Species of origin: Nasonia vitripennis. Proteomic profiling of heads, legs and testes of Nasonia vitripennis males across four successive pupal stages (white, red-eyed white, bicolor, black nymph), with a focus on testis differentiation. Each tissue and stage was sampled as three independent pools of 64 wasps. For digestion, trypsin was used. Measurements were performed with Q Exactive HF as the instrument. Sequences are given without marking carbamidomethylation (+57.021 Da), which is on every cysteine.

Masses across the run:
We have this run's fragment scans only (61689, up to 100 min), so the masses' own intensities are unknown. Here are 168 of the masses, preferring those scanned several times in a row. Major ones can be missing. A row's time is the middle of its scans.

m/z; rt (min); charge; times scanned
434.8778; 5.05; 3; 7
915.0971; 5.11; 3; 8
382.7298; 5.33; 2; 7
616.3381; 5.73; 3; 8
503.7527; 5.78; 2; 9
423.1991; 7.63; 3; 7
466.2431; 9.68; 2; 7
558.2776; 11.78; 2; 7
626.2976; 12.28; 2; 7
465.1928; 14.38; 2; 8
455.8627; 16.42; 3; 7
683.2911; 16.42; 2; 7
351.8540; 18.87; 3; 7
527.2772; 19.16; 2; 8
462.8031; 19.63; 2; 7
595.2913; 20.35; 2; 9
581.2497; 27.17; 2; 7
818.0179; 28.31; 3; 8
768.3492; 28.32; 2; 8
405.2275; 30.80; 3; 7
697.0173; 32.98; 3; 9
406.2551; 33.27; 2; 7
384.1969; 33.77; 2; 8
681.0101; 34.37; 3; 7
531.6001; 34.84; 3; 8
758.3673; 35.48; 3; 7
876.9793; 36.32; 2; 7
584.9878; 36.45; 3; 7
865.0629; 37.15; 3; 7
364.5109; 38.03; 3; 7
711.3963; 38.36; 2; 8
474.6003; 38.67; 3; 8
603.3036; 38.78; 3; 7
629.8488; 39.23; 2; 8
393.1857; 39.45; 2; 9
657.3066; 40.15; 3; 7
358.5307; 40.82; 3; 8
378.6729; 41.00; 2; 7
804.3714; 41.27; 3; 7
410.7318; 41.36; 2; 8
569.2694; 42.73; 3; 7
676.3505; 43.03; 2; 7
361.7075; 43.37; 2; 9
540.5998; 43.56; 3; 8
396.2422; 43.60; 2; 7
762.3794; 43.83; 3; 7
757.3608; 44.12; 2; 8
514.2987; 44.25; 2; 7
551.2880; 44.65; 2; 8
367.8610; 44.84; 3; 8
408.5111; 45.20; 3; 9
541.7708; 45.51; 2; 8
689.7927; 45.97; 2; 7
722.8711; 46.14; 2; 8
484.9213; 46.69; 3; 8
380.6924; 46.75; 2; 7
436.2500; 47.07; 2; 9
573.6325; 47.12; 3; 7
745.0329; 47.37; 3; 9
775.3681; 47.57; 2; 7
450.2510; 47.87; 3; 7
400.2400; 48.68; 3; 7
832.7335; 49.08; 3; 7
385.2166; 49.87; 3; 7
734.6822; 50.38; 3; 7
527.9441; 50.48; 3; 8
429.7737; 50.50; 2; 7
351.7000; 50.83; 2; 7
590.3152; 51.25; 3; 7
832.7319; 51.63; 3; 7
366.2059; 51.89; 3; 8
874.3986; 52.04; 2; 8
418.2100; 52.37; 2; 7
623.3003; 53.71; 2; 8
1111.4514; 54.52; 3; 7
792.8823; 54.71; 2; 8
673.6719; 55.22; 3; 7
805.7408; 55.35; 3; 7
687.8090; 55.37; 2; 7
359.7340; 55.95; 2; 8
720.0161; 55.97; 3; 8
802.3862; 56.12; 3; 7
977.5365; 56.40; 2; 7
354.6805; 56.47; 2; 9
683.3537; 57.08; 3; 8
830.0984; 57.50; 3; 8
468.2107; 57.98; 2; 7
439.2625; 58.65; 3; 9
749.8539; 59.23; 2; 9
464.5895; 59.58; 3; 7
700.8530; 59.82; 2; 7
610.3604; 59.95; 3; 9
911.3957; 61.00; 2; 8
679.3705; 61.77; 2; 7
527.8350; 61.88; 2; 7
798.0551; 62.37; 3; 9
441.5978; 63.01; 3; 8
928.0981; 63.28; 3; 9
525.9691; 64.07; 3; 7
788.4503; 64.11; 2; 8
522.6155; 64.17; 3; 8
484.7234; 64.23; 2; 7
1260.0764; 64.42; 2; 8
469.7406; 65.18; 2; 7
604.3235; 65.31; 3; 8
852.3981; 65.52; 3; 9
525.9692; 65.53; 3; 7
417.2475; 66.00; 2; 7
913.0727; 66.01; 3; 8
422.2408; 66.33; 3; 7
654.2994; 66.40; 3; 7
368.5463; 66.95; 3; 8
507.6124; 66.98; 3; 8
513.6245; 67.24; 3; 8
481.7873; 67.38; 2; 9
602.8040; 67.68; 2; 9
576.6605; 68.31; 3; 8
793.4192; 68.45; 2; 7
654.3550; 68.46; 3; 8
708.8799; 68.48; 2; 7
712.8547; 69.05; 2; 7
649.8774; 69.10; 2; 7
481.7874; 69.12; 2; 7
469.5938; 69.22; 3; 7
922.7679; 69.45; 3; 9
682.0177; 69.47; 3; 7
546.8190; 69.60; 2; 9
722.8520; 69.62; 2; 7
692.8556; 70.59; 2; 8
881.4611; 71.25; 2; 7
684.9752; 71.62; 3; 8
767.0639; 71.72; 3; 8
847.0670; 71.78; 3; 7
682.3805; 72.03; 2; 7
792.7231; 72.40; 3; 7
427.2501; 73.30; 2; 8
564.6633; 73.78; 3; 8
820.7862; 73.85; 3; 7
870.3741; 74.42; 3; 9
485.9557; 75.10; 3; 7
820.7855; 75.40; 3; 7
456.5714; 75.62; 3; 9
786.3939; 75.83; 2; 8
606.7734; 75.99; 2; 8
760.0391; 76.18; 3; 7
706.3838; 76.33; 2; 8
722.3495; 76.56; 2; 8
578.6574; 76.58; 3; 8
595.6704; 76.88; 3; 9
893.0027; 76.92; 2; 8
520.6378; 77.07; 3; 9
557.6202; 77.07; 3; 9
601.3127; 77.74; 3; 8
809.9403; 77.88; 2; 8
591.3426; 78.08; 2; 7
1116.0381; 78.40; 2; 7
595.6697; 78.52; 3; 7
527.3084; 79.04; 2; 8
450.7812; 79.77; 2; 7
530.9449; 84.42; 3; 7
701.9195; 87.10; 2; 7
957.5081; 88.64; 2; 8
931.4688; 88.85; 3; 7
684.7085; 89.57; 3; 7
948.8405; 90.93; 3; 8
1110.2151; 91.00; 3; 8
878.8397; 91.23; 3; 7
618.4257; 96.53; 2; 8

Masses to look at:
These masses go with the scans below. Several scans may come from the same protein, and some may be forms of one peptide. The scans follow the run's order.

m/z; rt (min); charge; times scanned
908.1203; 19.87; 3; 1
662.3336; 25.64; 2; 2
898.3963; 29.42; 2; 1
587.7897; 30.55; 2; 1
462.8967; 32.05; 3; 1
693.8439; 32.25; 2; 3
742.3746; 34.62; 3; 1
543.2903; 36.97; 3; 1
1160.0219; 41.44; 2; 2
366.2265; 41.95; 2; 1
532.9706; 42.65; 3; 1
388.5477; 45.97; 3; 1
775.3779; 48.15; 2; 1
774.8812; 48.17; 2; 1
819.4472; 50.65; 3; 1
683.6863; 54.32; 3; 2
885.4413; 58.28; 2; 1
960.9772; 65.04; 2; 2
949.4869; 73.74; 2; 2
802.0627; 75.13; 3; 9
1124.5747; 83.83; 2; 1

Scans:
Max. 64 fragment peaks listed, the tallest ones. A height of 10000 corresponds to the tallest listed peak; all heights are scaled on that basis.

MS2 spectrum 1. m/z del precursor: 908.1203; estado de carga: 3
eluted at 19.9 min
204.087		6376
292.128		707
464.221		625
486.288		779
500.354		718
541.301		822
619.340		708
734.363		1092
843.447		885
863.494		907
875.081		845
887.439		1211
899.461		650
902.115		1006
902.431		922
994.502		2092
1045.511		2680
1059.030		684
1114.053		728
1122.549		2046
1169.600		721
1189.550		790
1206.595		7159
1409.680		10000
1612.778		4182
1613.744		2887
Fragment matches: 1045.511 y9, 994.502 b17++, 1122.549 y19++, 887.439 b15++, 734.363 y6, 902.115 p-NH3+++, 1114.053 y19-NH3++, 619.340 y5
Peptide candidates: {"VSYQQQTLSNRQDKPVDDTENKK with an M+1 precursor": 0.60}

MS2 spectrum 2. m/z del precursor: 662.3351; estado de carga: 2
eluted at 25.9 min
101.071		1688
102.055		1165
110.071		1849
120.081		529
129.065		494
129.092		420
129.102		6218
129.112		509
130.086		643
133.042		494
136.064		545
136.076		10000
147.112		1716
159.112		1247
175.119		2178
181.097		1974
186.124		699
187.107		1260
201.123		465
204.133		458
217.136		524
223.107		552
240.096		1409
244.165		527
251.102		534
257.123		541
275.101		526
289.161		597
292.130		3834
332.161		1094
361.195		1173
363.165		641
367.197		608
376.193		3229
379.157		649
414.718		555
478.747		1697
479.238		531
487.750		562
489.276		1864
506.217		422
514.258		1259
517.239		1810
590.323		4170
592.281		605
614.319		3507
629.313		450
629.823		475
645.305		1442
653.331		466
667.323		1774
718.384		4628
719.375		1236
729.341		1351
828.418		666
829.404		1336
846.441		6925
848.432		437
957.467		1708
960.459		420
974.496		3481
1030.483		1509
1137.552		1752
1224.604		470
Fragment matches: 136.076 Imm-Y, 846.441 y7, 718.384 y6, 590.323 y5, 292.130 YQ internal, 974.496 y8, 376.193 y3, 175.119 y1, 489.276 y4, 1137.552 y9, 957.467 y8-NH3, 478.747 y8-H2O++, 101.071 Imm-Q, 829.404 y7-NH3, 187.107 b2, 159.112 a2, 332.161 b3-H2O, 379.157 SYQ internal, 289.161 y2, 487.750 y8++, 414.718 y7-H2O++, 223.107 SY-CO internal, 257.123 QQ internal, 251.102 SY internal, 479.238 y8-NH3++, 129.112 Imm-R, 1224.604 y10, 653.331 p-H2O++, 201.123 LS internal
Peptide candidates: {"VSYQQQTLSNR": 0.99}

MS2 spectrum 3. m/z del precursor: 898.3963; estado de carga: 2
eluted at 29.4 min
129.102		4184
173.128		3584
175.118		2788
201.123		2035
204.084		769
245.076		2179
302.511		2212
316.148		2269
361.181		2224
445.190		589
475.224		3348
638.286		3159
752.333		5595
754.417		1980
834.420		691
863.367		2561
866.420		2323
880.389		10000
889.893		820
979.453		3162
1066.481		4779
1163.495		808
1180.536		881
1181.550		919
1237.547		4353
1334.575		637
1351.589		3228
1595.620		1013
Fragment matches: 880.389 y7, 752.333 y6, 1066.481 y9, 1237.547 y11, 173.128 a2, 475.224 y4, 1351.589 y12, 979.453 y8, 638.286 y5, 175.118 y1, 863.367 y7-NH3, 316.148 b3, 361.181 y3, 245.076 DE internal, 201.123 b2, 1180.536 y10, 1163.495 y10-NH3, 1334.575 y12-NH3, 445.190 b4
Peptide candidates: {"SLDENGNSVQNYNGER": 0.99}

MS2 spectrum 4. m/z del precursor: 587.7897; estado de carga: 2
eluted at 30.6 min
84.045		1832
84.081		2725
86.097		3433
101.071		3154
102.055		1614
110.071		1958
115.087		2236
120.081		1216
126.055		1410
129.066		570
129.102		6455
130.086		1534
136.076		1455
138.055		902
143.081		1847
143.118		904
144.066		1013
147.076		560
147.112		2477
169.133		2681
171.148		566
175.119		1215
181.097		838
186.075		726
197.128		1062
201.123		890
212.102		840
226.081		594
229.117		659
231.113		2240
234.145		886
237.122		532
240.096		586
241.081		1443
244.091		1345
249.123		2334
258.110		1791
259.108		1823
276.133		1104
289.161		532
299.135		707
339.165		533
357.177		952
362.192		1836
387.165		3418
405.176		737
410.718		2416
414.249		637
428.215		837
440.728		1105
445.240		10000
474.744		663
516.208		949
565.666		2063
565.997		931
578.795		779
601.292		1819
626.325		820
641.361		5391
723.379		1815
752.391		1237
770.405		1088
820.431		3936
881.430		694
Fragment matches: 445.240 y4, 129.102 y1-H2O, 641.361 y6, 387.165 b3-H2O, 101.071 Imm-Q, 84.081 Imm-K-NH3, 147.112 y1, 249.123 a2, 84.045 Imm-E-H2O, 259.108 b2-H2O, 102.055 a1, 130.086 y1-NH3, 752.391 y7-H2O, 120.081 Imm-F, 440.728 y8-H2O++, 770.405 y7, 516.208 b4-H2O, 234.145 y2, 428.215 y4-NH3, 405.176 b3, 299.135 PNS internal, 881.430 y8-NH3
Peptide candidates: {"EFQEPVPNSK": 0.99}

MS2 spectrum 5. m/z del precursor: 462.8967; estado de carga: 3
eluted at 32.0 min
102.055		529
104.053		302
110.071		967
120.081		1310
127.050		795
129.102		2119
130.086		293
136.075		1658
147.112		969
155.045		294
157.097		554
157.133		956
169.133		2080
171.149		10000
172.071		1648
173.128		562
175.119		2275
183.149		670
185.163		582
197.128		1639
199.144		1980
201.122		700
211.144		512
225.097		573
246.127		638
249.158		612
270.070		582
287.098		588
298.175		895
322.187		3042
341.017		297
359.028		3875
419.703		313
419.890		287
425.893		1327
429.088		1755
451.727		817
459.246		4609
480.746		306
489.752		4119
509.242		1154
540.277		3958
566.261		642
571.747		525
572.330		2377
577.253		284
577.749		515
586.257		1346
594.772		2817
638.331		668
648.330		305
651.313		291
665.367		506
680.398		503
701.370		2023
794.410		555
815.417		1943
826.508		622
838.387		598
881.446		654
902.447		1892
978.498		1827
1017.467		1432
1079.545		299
Fragment matches: 171.149 a2, 459.246 y3, 322.187 y2, 594.772 y10++, 572.330 y4, 175.119 y1, 129.102 VG-CO internal, 701.370 y5, 199.144 b2, 815.417 y6, 902.447 y7, 172.071 GN internal, 1017.467 y8, 586.257 y10-NH3++, 120.081 Imm-F, 509.242 y8++, 110.071 Imm-H, 451.727 y7++, 566.261 y9++, 287.098 GND internal, 157.097 VG internal, 102.055 Imm-E
Peptide candidates: {"VVGNDSNEIHFR": 0.99}

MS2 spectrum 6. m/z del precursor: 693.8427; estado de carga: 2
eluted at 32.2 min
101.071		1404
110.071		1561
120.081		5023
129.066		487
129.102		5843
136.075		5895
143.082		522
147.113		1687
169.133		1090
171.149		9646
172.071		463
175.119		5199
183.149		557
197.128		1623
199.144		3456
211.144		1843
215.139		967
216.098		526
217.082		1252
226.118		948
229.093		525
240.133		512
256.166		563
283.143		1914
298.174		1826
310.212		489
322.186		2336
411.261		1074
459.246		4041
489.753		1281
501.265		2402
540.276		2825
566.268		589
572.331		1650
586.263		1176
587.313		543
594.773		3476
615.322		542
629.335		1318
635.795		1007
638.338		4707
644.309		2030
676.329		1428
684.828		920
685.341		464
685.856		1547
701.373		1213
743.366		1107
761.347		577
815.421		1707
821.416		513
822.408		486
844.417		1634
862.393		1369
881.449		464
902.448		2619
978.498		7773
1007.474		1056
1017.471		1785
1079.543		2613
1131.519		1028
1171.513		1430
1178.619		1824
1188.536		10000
Same neutral mass as scan 5, at another charge and at about the same time. Shared peaks include scan 5's y3, y4, y5, y6, y7, y8, y9++ and y10++.
Fragment matches: 1188.536 y10, 171.149 a2, 175.119 y1, 120.081 Imm-F, 459.246 y3, 594.773 y10++, 199.144 b2, 902.448 y7, 322.186 y2, 644.309 y11++, 1017.471 y8, 815.421 y6, 572.331 y4, 110.071 Imm-H, 1171.513 y10-NH3, 701.373 y5, 586.263 y10-NH3++, 1131.519 y9, 635.795 y11-NH3++, 684.828 p-H2O++, 566.268 y9++, 256.166 b3, 172.071 GN internal
Peptide candidates: {"VVGNDSNEIHFR": 0.99}

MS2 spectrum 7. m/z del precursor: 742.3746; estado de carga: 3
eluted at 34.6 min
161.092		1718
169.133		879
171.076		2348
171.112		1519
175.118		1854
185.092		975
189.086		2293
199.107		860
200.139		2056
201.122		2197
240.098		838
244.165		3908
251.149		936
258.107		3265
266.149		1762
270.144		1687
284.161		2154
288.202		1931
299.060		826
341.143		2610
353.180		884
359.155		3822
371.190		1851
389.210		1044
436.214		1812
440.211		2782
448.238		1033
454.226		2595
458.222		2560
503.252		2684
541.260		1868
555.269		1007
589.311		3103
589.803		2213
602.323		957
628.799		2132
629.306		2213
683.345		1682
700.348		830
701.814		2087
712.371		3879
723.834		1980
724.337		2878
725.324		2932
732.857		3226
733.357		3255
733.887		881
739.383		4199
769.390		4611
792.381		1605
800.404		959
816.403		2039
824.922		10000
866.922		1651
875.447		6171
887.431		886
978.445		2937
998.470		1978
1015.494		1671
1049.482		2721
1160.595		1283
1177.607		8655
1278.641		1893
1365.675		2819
Fragment matches: 824.922 y15++, 1177.607 y10, 875.447 y16++, 739.383 y6, 359.155 b4-H2O, 258.107 b3-H2O, 589.311 y10++, 1365.675 y12, 503.252 y4, 458.222 b5-H2O, 171.076 b2-H2O, 189.086 b2, 201.122 TV internal, 284.161 PSV internal, 816.403 y15-NH3++, 1278.641 y11, 371.190 PSVS internal, 266.149 PSV-H2O internal, 161.092 a2, 683.345 y12++, 866.922 y16-NH3++, 171.112 TP-CO internal, 1160.595 y10-NH3, 389.210 y3, 185.092 PS internal, 602.323 y5, 251.149 IH internal, 199.107 TP internal
Peptide candidates: {"TSSTVTPSVSTPNNIHVNNQK": 0.99}

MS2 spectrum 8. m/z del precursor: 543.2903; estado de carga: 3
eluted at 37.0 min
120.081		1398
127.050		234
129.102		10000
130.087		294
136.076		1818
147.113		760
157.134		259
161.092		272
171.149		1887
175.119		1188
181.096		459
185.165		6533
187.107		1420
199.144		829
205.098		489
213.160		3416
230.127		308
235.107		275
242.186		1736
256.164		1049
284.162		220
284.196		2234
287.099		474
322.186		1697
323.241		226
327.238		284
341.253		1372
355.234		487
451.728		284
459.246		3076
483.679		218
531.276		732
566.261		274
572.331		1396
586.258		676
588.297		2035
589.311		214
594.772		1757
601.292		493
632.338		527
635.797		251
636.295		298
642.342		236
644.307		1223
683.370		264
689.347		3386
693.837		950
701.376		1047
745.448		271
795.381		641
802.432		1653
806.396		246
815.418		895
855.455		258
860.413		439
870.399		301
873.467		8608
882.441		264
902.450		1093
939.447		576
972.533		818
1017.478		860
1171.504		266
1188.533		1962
Relative to scan 6, the neutral mass is about 241.18 Da heavier. Recurring here: that scan's y5, y6, y7, y8, y9++, y10, y10++ and y11++.
Fragment matches: 459.246 y3, 1188.533 y10, 594.772 y10++, 242.186 b2, 322.186 y2, 120.081 Imm-F, 572.331 y4, 341.253 b3, 644.307 y11++, 175.119 y1, 902.450 y7, 256.164 VVG internal, 701.376 y5, 693.837 y12++, 815.418 y6, 1017.478 y8, 586.258 y10-NH3++, 287.099 GND internal, 230.127 y3++, 636.295 y11-NH3++ isotope, 327.238 KVV internal, 451.728 y7++, 566.261 y9++, 1171.504 y10-NH3, 683.370 y5-H2O, 635.797 y11-NH3++, 323.241 b3-H2O
Peptide candidates: {"LKVVGNDSNEIHFR": 0.99}
Further peaks fit a co-eluting peptide: IVALTGPEASK, charge 2, m/z 543.31; its peaks: 147.113 y1, 213.160 b2, 284.196 b3, 531.276 y5, 588.297 y6, 689.347 y7, 802.432 y8, 873.467 y9, 972.533 y10

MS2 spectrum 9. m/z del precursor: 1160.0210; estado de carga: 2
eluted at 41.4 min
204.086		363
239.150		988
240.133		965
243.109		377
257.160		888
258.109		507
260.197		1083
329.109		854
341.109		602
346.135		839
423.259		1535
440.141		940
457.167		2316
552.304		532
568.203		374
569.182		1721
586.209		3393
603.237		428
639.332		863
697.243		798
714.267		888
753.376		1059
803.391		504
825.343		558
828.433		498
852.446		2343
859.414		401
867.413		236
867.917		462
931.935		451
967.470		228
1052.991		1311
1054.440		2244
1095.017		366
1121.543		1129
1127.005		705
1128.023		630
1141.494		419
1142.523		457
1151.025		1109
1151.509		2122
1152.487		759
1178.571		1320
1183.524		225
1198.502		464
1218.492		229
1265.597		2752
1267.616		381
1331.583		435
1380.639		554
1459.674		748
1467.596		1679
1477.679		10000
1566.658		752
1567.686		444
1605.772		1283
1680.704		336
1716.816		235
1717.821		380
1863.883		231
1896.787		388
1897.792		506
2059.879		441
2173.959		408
Fragment matches: 1477.679 y14, 586.209 b5, 1265.597 y12, 852.446 y7, 457.167 b4, 1054.440 b9, 1151.509 p-NH3++, 569.182 b5-NH3, 1467.596 b14, 423.259 y3, 1178.571 y11, 1052.991 y19++, 1605.772 y15, 1121.543 y10, 1151.025 p-H2O++, 260.197 y2, 753.376 y6, 440.141 b4-NH3, 257.160 QK internal, 714.267 b6, 639.332 y5, 329.109 b3, 697.243 b6-NH3, 1566.658 b15, 1459.674 y14-H2O, 825.343 b7-NH3, 1380.639 y13, 552.304 y4, 258.109 QE internal, 1897.792 b18 isotope, 803.391 y15++, 1198.502 b11, 867.917 y16++ isotope, 931.935 y17++, 1896.787 b18, 1717.821 y16-NH3 isotope, 243.109 NQ internal, 568.203 b5-H2O, 1680.704 b16, 867.413 y16++, 1716.816 y16-NH3, 967.470 y8
Peptide candidates: {"(+42.01)-GDNQEQKPDSGPGDVNSEYIK": 0.99}

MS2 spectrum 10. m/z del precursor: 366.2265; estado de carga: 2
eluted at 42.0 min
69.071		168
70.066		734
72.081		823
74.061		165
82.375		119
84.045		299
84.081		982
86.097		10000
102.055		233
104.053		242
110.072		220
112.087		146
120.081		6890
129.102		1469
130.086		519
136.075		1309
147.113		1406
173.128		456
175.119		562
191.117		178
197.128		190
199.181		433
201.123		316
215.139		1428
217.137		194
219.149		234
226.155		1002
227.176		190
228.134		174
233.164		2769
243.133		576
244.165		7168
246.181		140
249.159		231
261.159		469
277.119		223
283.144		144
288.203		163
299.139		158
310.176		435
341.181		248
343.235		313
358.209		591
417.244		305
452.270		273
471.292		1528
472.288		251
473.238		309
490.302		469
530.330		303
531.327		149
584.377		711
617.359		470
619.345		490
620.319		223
Fragment matches: no ion series assigned
Peptide candidates: none found

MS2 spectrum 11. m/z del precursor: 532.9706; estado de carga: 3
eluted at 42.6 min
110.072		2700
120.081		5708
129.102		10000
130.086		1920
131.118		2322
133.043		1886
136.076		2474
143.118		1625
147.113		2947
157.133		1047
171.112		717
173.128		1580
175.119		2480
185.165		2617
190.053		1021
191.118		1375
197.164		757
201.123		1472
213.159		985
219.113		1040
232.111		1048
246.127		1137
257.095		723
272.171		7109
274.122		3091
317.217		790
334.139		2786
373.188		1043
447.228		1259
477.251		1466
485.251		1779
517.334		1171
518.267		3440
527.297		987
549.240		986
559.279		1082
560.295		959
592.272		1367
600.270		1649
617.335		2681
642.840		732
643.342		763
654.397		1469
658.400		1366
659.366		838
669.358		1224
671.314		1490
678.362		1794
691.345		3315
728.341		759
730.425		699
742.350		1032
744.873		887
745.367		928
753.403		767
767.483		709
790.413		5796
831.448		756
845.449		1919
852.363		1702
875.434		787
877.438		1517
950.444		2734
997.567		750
Fragment matches: 129.102 y1-H2O, 147.113 y1, 110.072 Imm-H, 130.086 y1-NH3, 678.362 y13++, 654.397 y6, 669.358 b13++, 517.334 y5, 527.297 p-NH3+++, 317.217 y3, 643.342 y12++ isotope, 997.567 y9, 642.840 y12++, 767.483 y7
Peptide candidates: {"KLASEATELHSLGLK": 0.90}

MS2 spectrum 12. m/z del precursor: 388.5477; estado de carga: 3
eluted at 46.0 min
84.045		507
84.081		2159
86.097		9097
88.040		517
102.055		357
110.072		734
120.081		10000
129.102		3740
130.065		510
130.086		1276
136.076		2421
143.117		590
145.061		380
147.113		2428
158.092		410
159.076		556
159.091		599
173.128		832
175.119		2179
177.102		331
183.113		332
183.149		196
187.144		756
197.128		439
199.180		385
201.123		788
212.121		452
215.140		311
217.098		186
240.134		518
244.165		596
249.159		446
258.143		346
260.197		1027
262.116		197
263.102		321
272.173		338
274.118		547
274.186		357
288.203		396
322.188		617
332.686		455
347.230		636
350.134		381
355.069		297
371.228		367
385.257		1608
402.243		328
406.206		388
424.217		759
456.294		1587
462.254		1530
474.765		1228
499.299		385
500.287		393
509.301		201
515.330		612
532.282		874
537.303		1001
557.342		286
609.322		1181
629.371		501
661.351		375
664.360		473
Fragment matches: 120.081 Imm-F, 86.097 Imm-L/I, 129.102 y1-H2O, 147.113 y1, 84.081 Imm-K-NH3, 462.254 y4, 130.086 y1-NH3, 609.322 y5, 260.197 y2, 537.303 b5-H2O, 173.128 SL-CO internal, 201.123 SL internal, 424.217 b4-H2O, 347.230 y3, 240.134 b2-H2O, 88.040 Imm-D, 84.045 Imm-E-H2O, 350.134 FDS internal, 102.055 a1, 258.143 b2, 183.113 SL-H2O internal, 263.102 FD internal
Peptide candidates: {"EKPSLFDSIK": 0.99}

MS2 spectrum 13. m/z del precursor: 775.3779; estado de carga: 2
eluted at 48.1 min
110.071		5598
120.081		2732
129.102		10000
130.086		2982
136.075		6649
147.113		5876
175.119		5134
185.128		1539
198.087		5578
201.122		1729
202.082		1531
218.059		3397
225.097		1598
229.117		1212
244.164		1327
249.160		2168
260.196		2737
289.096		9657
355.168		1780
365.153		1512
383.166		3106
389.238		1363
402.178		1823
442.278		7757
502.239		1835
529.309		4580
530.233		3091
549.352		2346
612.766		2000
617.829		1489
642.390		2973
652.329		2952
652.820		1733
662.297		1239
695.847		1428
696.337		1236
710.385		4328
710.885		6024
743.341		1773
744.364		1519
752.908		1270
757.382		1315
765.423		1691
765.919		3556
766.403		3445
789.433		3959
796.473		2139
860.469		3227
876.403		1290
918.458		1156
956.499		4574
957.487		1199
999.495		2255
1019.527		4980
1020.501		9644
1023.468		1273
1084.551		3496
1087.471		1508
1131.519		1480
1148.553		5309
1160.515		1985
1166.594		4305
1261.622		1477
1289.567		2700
Fragment matches: 129.102 y1-H2O, 147.113 y1, 110.071 Imm-H, 1019.527 y9, 1166.594 y10, 789.433 y7, 383.166 b4, 530.233 b5, 130.086 y1-NH3, 652.329 y11++, 260.196 y2, 120.081 Imm-F, 1289.567 b12, 1160.515 b11, 502.239 a5, 365.153 b4-H2O, 695.847 y12++, 389.238 y3
Peptide candidates: {"SASHFTETALDEIK with an M+1 precursor": 0.99}

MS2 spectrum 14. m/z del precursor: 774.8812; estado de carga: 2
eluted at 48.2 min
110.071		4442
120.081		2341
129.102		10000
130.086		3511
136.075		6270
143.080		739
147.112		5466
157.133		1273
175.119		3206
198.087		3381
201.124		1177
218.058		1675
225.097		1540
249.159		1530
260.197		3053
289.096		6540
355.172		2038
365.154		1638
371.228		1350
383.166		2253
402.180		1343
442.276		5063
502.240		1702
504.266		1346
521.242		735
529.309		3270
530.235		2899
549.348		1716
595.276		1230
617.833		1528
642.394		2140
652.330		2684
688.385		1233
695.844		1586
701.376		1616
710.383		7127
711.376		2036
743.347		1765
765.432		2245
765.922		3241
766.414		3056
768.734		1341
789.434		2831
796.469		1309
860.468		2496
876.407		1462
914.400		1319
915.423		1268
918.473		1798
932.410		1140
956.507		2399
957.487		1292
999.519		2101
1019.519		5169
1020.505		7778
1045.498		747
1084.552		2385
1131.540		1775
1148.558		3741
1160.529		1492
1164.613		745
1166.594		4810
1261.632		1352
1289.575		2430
Fragment matches: 129.102 y1-H2O, 147.112 y1, 1019.519 y9, 1166.594 y10, 110.071 Imm-H, 130.086 y1-NH3, 260.197 y2, 530.235 b5, 789.434 y7, 652.330 y11++, 1289.575 b12, 120.081 Imm-F, 383.166 b4, 355.172 a4, 918.473 y8, 502.240 a5, 365.154 b4-H2O, 695.844 y12++, 1160.529 b11, 371.228 y3-H2O, 504.266 y4, 914.400 b9-H2O, 688.385 y6, 932.410 b9, 1045.498 b10
Peptide candidates: {"SASHFTETALDEIK": 0.99}
Further peaks fit a co-eluting peptide: GCALQCAM(+15.99)LSPAVR, charge 2, m/z 775.37; its peaks: 175.119 y1, 218.058 b2, 289.096 b3, 402.180 b4, 442.276 y4, 529.309 y5, 642.394 y6, 860.468 y8, 1148.558 y10, 1261.632 y11

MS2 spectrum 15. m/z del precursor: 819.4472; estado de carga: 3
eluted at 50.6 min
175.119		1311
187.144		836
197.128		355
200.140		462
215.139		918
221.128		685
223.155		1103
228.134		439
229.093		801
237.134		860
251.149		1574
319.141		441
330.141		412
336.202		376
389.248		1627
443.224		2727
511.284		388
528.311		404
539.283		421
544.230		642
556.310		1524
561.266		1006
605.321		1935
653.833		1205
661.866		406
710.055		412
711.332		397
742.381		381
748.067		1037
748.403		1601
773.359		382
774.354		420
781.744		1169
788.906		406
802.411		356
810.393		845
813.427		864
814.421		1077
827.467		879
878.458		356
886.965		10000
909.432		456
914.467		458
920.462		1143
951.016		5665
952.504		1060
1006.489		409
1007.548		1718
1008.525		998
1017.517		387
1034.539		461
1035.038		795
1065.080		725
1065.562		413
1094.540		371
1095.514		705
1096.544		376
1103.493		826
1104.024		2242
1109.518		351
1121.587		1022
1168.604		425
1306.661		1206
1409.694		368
Fragment matches: 886.965 y15++, 951.016 y16++, 443.224 b4, 605.321 y5, 1007.548 y17++, 389.248 y3, 748.403 y19+++ isotope, 556.310 b5, 175.119 y1, 781.744 y20+++, 920.462 y8, 748.067 y19+++, 1121.587 y19++, 215.139 b2, 813.427 p-H2O+++, 187.144 a2, 229.093 NN internal, 1035.038 b18++ isotope, 200.140 NI-CO internal, 1034.539 b18++, 228.134 NI internal, 539.283 b5-NH3, 710.055 y18+++, 330.141 TNN internal, 788.906 y13++, 528.311 a5, 1017.517 y9, 878.458 y15-NH3++, 197.128 b2-H2O
Peptide candidates: {"ITNNIKPVQQFRPSIDTDTIR": 0.99}

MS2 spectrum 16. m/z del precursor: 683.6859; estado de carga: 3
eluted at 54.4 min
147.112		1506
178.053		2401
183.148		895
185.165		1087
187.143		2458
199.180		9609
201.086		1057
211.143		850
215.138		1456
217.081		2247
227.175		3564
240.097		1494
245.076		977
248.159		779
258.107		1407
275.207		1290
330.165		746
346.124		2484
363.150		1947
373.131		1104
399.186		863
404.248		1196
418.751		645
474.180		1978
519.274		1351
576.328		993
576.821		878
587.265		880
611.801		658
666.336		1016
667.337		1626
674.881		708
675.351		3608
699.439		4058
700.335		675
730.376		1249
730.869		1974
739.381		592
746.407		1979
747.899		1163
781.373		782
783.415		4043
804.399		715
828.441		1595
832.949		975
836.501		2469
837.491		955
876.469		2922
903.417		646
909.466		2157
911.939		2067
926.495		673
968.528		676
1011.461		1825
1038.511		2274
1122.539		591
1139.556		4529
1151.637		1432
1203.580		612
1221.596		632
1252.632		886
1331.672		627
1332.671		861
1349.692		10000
Fragment matches: 1349.692 y11, 199.180 a2, 1139.556 y9, 675.351 y11++, 227.175 b2, 346.124 TDE internal, 187.143 LT-CO internal, 1038.511 y8, 217.081 TD internal, 909.466 y7, 911.939 y15++, 746.407 y6, 474.180 TDEQ internal, 730.869 y12-NH3++, 147.112 y1, 240.097 EQ-H2O internal, 215.138 LT internal, 258.107 EQ internal, 519.274 y4, 275.207 y2, 730.376 y12-H2O++, 404.248 y3, 666.336 y11-H2O++, 245.076 DE internal, 183.148 PL-CO internal, 1252.632 y10, 1332.671 y11-NH3, 211.143 PL internal, 330.165 LTD internal, 903.417 y15-NH3++, 1331.672 y11-H2O, 739.381 y12++, 1122.539 y9-NH3
Peptide candidates: {"ILTDEQPLTEYNIDEKK": 0.99}

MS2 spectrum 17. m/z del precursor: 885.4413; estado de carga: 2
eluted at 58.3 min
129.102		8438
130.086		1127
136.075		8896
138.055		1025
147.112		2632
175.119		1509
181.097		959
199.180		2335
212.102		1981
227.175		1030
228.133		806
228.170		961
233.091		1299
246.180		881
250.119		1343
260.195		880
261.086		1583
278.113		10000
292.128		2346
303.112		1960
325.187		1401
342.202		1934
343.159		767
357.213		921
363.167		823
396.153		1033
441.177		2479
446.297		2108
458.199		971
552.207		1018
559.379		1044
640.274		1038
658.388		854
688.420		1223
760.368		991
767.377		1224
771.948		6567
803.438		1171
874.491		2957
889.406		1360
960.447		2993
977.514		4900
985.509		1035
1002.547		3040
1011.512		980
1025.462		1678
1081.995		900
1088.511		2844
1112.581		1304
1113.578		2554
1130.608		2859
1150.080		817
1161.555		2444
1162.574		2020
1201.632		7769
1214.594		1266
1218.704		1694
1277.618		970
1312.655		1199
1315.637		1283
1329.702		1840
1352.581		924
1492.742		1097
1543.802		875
Fragment matches: 278.113 b2, 136.075 Imm-Y, 129.102 y1-H2O, 1201.632 y11, 1002.547 y9, 874.491 y8, 1130.608 y10, 147.112 y1, 1113.578 y10-NH3, 441.177 b3, 292.128 YQ internal, 446.297 y4, 1329.702 y12, 261.086 b2-NH3, 250.119 a2, 1112.581 y10-H2O, 688.420 y6, 1312.655 y12-NH3, 803.438 y7, 130.086 y1-NH3, 1492.742 y13, 559.379 y5, 640.274 b5, 985.509 y9-NH3, 552.207 b4-NH3, 228.170 y2-H2O, 246.180 y2, 363.167 YQA internal
Peptide candidates: {"YNYQAQQADELSLVK": 0.99}
Further peaks fit a co-eluting peptide: LIDLNLQAEQNQSQR, charge 2, m/z 885.46; its peaks: 175.119 y1, 227.175 b2, 342.202 b3, 760.368 y6, 889.406 y7, 960.447 y8, 1088.511 y9, 1315.637 y11

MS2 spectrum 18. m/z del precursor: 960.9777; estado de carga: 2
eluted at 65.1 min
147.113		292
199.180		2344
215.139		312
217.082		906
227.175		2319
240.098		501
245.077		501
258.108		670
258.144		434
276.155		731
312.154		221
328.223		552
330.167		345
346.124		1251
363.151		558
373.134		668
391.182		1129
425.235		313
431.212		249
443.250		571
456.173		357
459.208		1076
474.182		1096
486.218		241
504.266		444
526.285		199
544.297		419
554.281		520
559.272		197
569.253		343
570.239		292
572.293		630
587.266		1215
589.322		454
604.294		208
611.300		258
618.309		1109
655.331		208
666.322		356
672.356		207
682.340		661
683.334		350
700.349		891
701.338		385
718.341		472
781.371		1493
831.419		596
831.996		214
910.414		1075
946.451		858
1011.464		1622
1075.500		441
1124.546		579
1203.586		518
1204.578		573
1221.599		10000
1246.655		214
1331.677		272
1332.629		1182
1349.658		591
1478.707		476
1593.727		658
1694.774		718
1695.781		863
Relative to scan 16, the neutral mass is about 128.10 Da lighter. Shared peaks include that scan's b2 and y1. Shifted by that mass: scan 16's y3 to 276.155 (y2 here), y4 to 391.182 (y3 here), y6 to 618.309 (y5 here), y7 to 781.371 (y6 here), y8 to 910.414 (y7 here).
Fragment matches: 1221.599 y10, 199.180 a2, 227.175 b2, 1011.464 y8, 781.371 y6, 346.124 TDE internal, 1332.629 y11-NH3, 391.182 y3, 618.309 y5, 474.182 TDEQ internal, 459.208 LTDE internal, 910.414 y7, 217.082 TD internal, 700.349 b6, 1695.781 y14 isotope, 276.155 y2, 1694.774 y14, 258.108 EQ internal, 373.134 DEQ internal, 682.340 b6-H2O, 1593.727 y13, 572.293 b5, 1349.658 y11, 1124.546 y9, 1204.578 y10-NH3, 443.250 b4, 328.223 b3, 554.281 b5-H2O, 1203.586 y10-H2O, 240.098 EQ-H2O internal, 245.077 DE internal, 1478.707 y12, 718.341 PLTEYN internal, 504.266 y4, 258.144 y2-H2O, 544.297 a5, 666.322 y11-H2O++, 330.167 LTD internal, 425.235 b4-H2O, 215.139 LT internal, 147.113 y1, 611.300 y10++, 312.154 LTD-H2O internal, 604.294 PLTEY internal, 672.356 a6
Peptide candidates: {"ILTDEQPLTEYNIDEK": 0.99}

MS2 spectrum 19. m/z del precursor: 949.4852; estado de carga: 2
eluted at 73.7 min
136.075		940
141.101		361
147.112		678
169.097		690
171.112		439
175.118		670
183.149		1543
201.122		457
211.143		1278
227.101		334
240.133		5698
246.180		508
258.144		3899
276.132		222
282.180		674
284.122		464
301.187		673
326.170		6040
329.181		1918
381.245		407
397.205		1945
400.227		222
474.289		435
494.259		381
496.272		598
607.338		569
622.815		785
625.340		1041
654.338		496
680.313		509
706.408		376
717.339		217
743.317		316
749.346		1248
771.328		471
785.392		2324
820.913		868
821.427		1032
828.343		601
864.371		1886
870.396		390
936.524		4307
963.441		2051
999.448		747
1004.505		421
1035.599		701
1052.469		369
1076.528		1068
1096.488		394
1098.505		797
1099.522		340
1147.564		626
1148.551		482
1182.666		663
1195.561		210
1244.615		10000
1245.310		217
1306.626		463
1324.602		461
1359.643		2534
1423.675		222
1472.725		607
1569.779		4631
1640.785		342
Fragment matches: 1244.615 y11, 326.170 PLD internal, 240.133 b3-H2O, 1569.779 y14, 258.144 b3, 1359.643 y12, 785.392 y14++, 963.441 y8, 397.205 APLD internal, 329.181 b4, 864.371 y7, 183.149 PL-CO internal, 211.143 PL internal, 749.346 y6, 1076.528 y9, 820.913 y15++, 622.815 y11++, 169.097 AP internal, 147.112 y1, 282.180 APL internal, 301.187 a4, 1147.564 y10, 1472.725 y13, 496.272 PALVD internal, 246.180 y2, 654.338 b7, 284.122 DPA internal, 171.112 VA internal, 474.289 y4, 494.259 PLDPA internal, 141.101 AP-CO internal
Peptide candidates: {"ASVAPLDPALVDCDVEVK": 0.99}

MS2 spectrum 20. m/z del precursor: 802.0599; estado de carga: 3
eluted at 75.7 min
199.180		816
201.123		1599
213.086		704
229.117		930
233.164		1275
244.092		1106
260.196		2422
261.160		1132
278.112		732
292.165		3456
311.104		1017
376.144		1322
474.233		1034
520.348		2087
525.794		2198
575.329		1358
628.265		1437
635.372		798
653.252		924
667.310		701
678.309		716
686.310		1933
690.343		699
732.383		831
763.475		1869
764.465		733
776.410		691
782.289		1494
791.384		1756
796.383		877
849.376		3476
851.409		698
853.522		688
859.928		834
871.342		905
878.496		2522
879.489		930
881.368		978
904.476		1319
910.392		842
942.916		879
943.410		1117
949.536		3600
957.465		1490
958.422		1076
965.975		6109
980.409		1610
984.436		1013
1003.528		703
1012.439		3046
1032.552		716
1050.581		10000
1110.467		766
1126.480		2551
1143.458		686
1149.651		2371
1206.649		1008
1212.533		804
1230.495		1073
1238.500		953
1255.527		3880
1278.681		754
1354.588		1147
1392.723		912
Fragment matches: no ion series assigned
Peptide candidates: no reliable match

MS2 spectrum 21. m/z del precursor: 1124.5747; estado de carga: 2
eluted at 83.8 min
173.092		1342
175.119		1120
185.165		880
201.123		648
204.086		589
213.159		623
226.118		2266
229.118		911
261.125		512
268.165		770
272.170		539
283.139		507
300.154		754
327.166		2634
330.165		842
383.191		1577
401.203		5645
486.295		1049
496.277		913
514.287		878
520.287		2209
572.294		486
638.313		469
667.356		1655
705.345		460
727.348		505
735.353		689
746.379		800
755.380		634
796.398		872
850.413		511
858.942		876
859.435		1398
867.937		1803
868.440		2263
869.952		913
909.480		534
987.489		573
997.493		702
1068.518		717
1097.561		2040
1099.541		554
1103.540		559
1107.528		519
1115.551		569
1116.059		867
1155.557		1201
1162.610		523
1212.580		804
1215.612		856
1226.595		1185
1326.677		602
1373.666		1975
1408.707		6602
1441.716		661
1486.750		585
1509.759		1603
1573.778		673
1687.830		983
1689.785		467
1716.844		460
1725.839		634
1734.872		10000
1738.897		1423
Fragment matches: 1734.872 y15, 1408.707 y12, 401.203 b4, 327.166 PQT internal, 226.118 PQ internal, 868.440 y15++ isotope, 520.287 y4, 1097.561 y9, 867.937 y15++, 667.356 y5, 1509.759 y13, 383.191 b4-H2O, 173.092 b2, 175.119 y1, 486.295 a5, 496.277 b5-H2O, 229.118 ID internal, 514.287 b5, 796.398 y6, 1116.059 p-NH3++, 330.165 TID internal, 1212.580 y10, 746.379 y13-H2O++, 268.165 b3-H2O, 201.123 ID-CO internal, 755.380 y13++, 909.480 y7, 638.313 PQTPVD internal, 1716.844 y15-H2O
Peptide candidates: {"ATIDIPQTPVDSTIEFPTFR": 0.99}

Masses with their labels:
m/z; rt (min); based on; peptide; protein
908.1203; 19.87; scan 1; VSYQQQTLSNRQDKPVDDTENKK with an M+1 precursor (uncertain); Uncharacterized protein (A0A7M7LVB9), if the peptide is right
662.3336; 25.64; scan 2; VSYQQQTLSNR; Uncharacterized protein (A0A7M7LVB9)
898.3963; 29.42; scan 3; SLDENGNSVQNYNGER; Uncharacterized protein (A0A7M7LVB9)
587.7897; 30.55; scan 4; EFQEPVPNSK; non-specific serine/threonine protein kinase (A0A7M7QDH4)
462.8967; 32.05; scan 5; VVGNDSNEIHFR; Small ubiquitin-related modifier (A0A7M7G8N8)
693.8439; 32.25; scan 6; VVGNDSNEIHFR; Small ubiquitin-related modifier (A0A7M7G8N8)
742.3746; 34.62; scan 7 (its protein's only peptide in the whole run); TSSTVTPSVSTPNNIHVNNQK; Zinc finger protein-like 1 homolog (A0A7M7G1P3) (rests on one peptide)
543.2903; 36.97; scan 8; LKVVGNDSNEIHFR; Small ubiquitin-related modifier (A0A7M7G8N8)
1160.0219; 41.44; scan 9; (+42.01)-GDNQEQKPDSGPGDVNSEYIK; Small ubiquitin-related modifier (A0A7M7G8N8)
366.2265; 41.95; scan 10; unlabelled; -
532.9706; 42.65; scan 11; KLASEATELHSLGLK; non-specific serine/threonine protein kinase (A0A7M7QDH4)
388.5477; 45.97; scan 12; EKPSLFDSIK; Cytoplasmic protein NCK1 (A0A7M7PYE7)
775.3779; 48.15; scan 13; SASHFTETALDEIK with an M+1 precursor; non-specific serine/threonine protein kinase (A0A7M7QDH4)
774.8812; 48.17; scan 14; SASHFTETALDEIK; non-specific serine/threonine protein kinase (A0A7M7QDH4)
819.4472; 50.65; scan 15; ITNNIKPVQQFRPSIDTDTIR; Uncharacterized protein (A0A7M7LVB9)
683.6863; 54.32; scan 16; ILTDEQPLTEYNIDEKK; UV excision repair protein RAD23 (A0A7M7GG87)
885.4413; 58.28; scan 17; YNYQAQQADELSLVK; Cytoplasmic protein NCK1 (A0A7M7PYE7)
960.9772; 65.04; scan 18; ILTDEQPLTEYNIDEK; UV excision repair protein RAD23 (A0A7M7GG87)
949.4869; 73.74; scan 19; ASVAPLDPALVDCDVEVK; non-specific serine/threonine protein kinase (A0A7M7QDH4)
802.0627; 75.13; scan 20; unlabelled; -
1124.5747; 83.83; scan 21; ATIDIPQTPVDSTIEFPTFR; Uncharacterized protein (A0A7M7LVB9)

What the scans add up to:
- Scans 2, 3, 15 and 21: 4 peptides of Uncharacterized protein (A0A7M7LVB9). These scans cover residues 412-431, 507-522, 1071-1091 and 1116-1126 of its 1372 residues. Scan 1 may belong here too.
- Scans 4, 11, 13, 14 and 19: 4 peptides of non-specific serine/threonine protein kinase (A0A7M7QDH4). These scans cover residues 186-199, 303-317, 329-338 and 564-581 of its 770 residues.
- Scans 5, 6, 8 and 9: 3 peptides of Small ubiquitin-related modifier (100113962, A0A7M7G8N8). These scans cover residues 2-36 of its 102 residues.
- Scans 12 and 17: 2 peptides of Cytoplasmic protein NCK1 (A0A7M7PYE7). These scans cover residues 69-78 and 124-138 of its 413 residues.
- Scans 16 and 18: 2 peptides of UV excision repair protein RAD23 (A0A7M7GG87). These scans cover residues 49-65 of its 377 residues.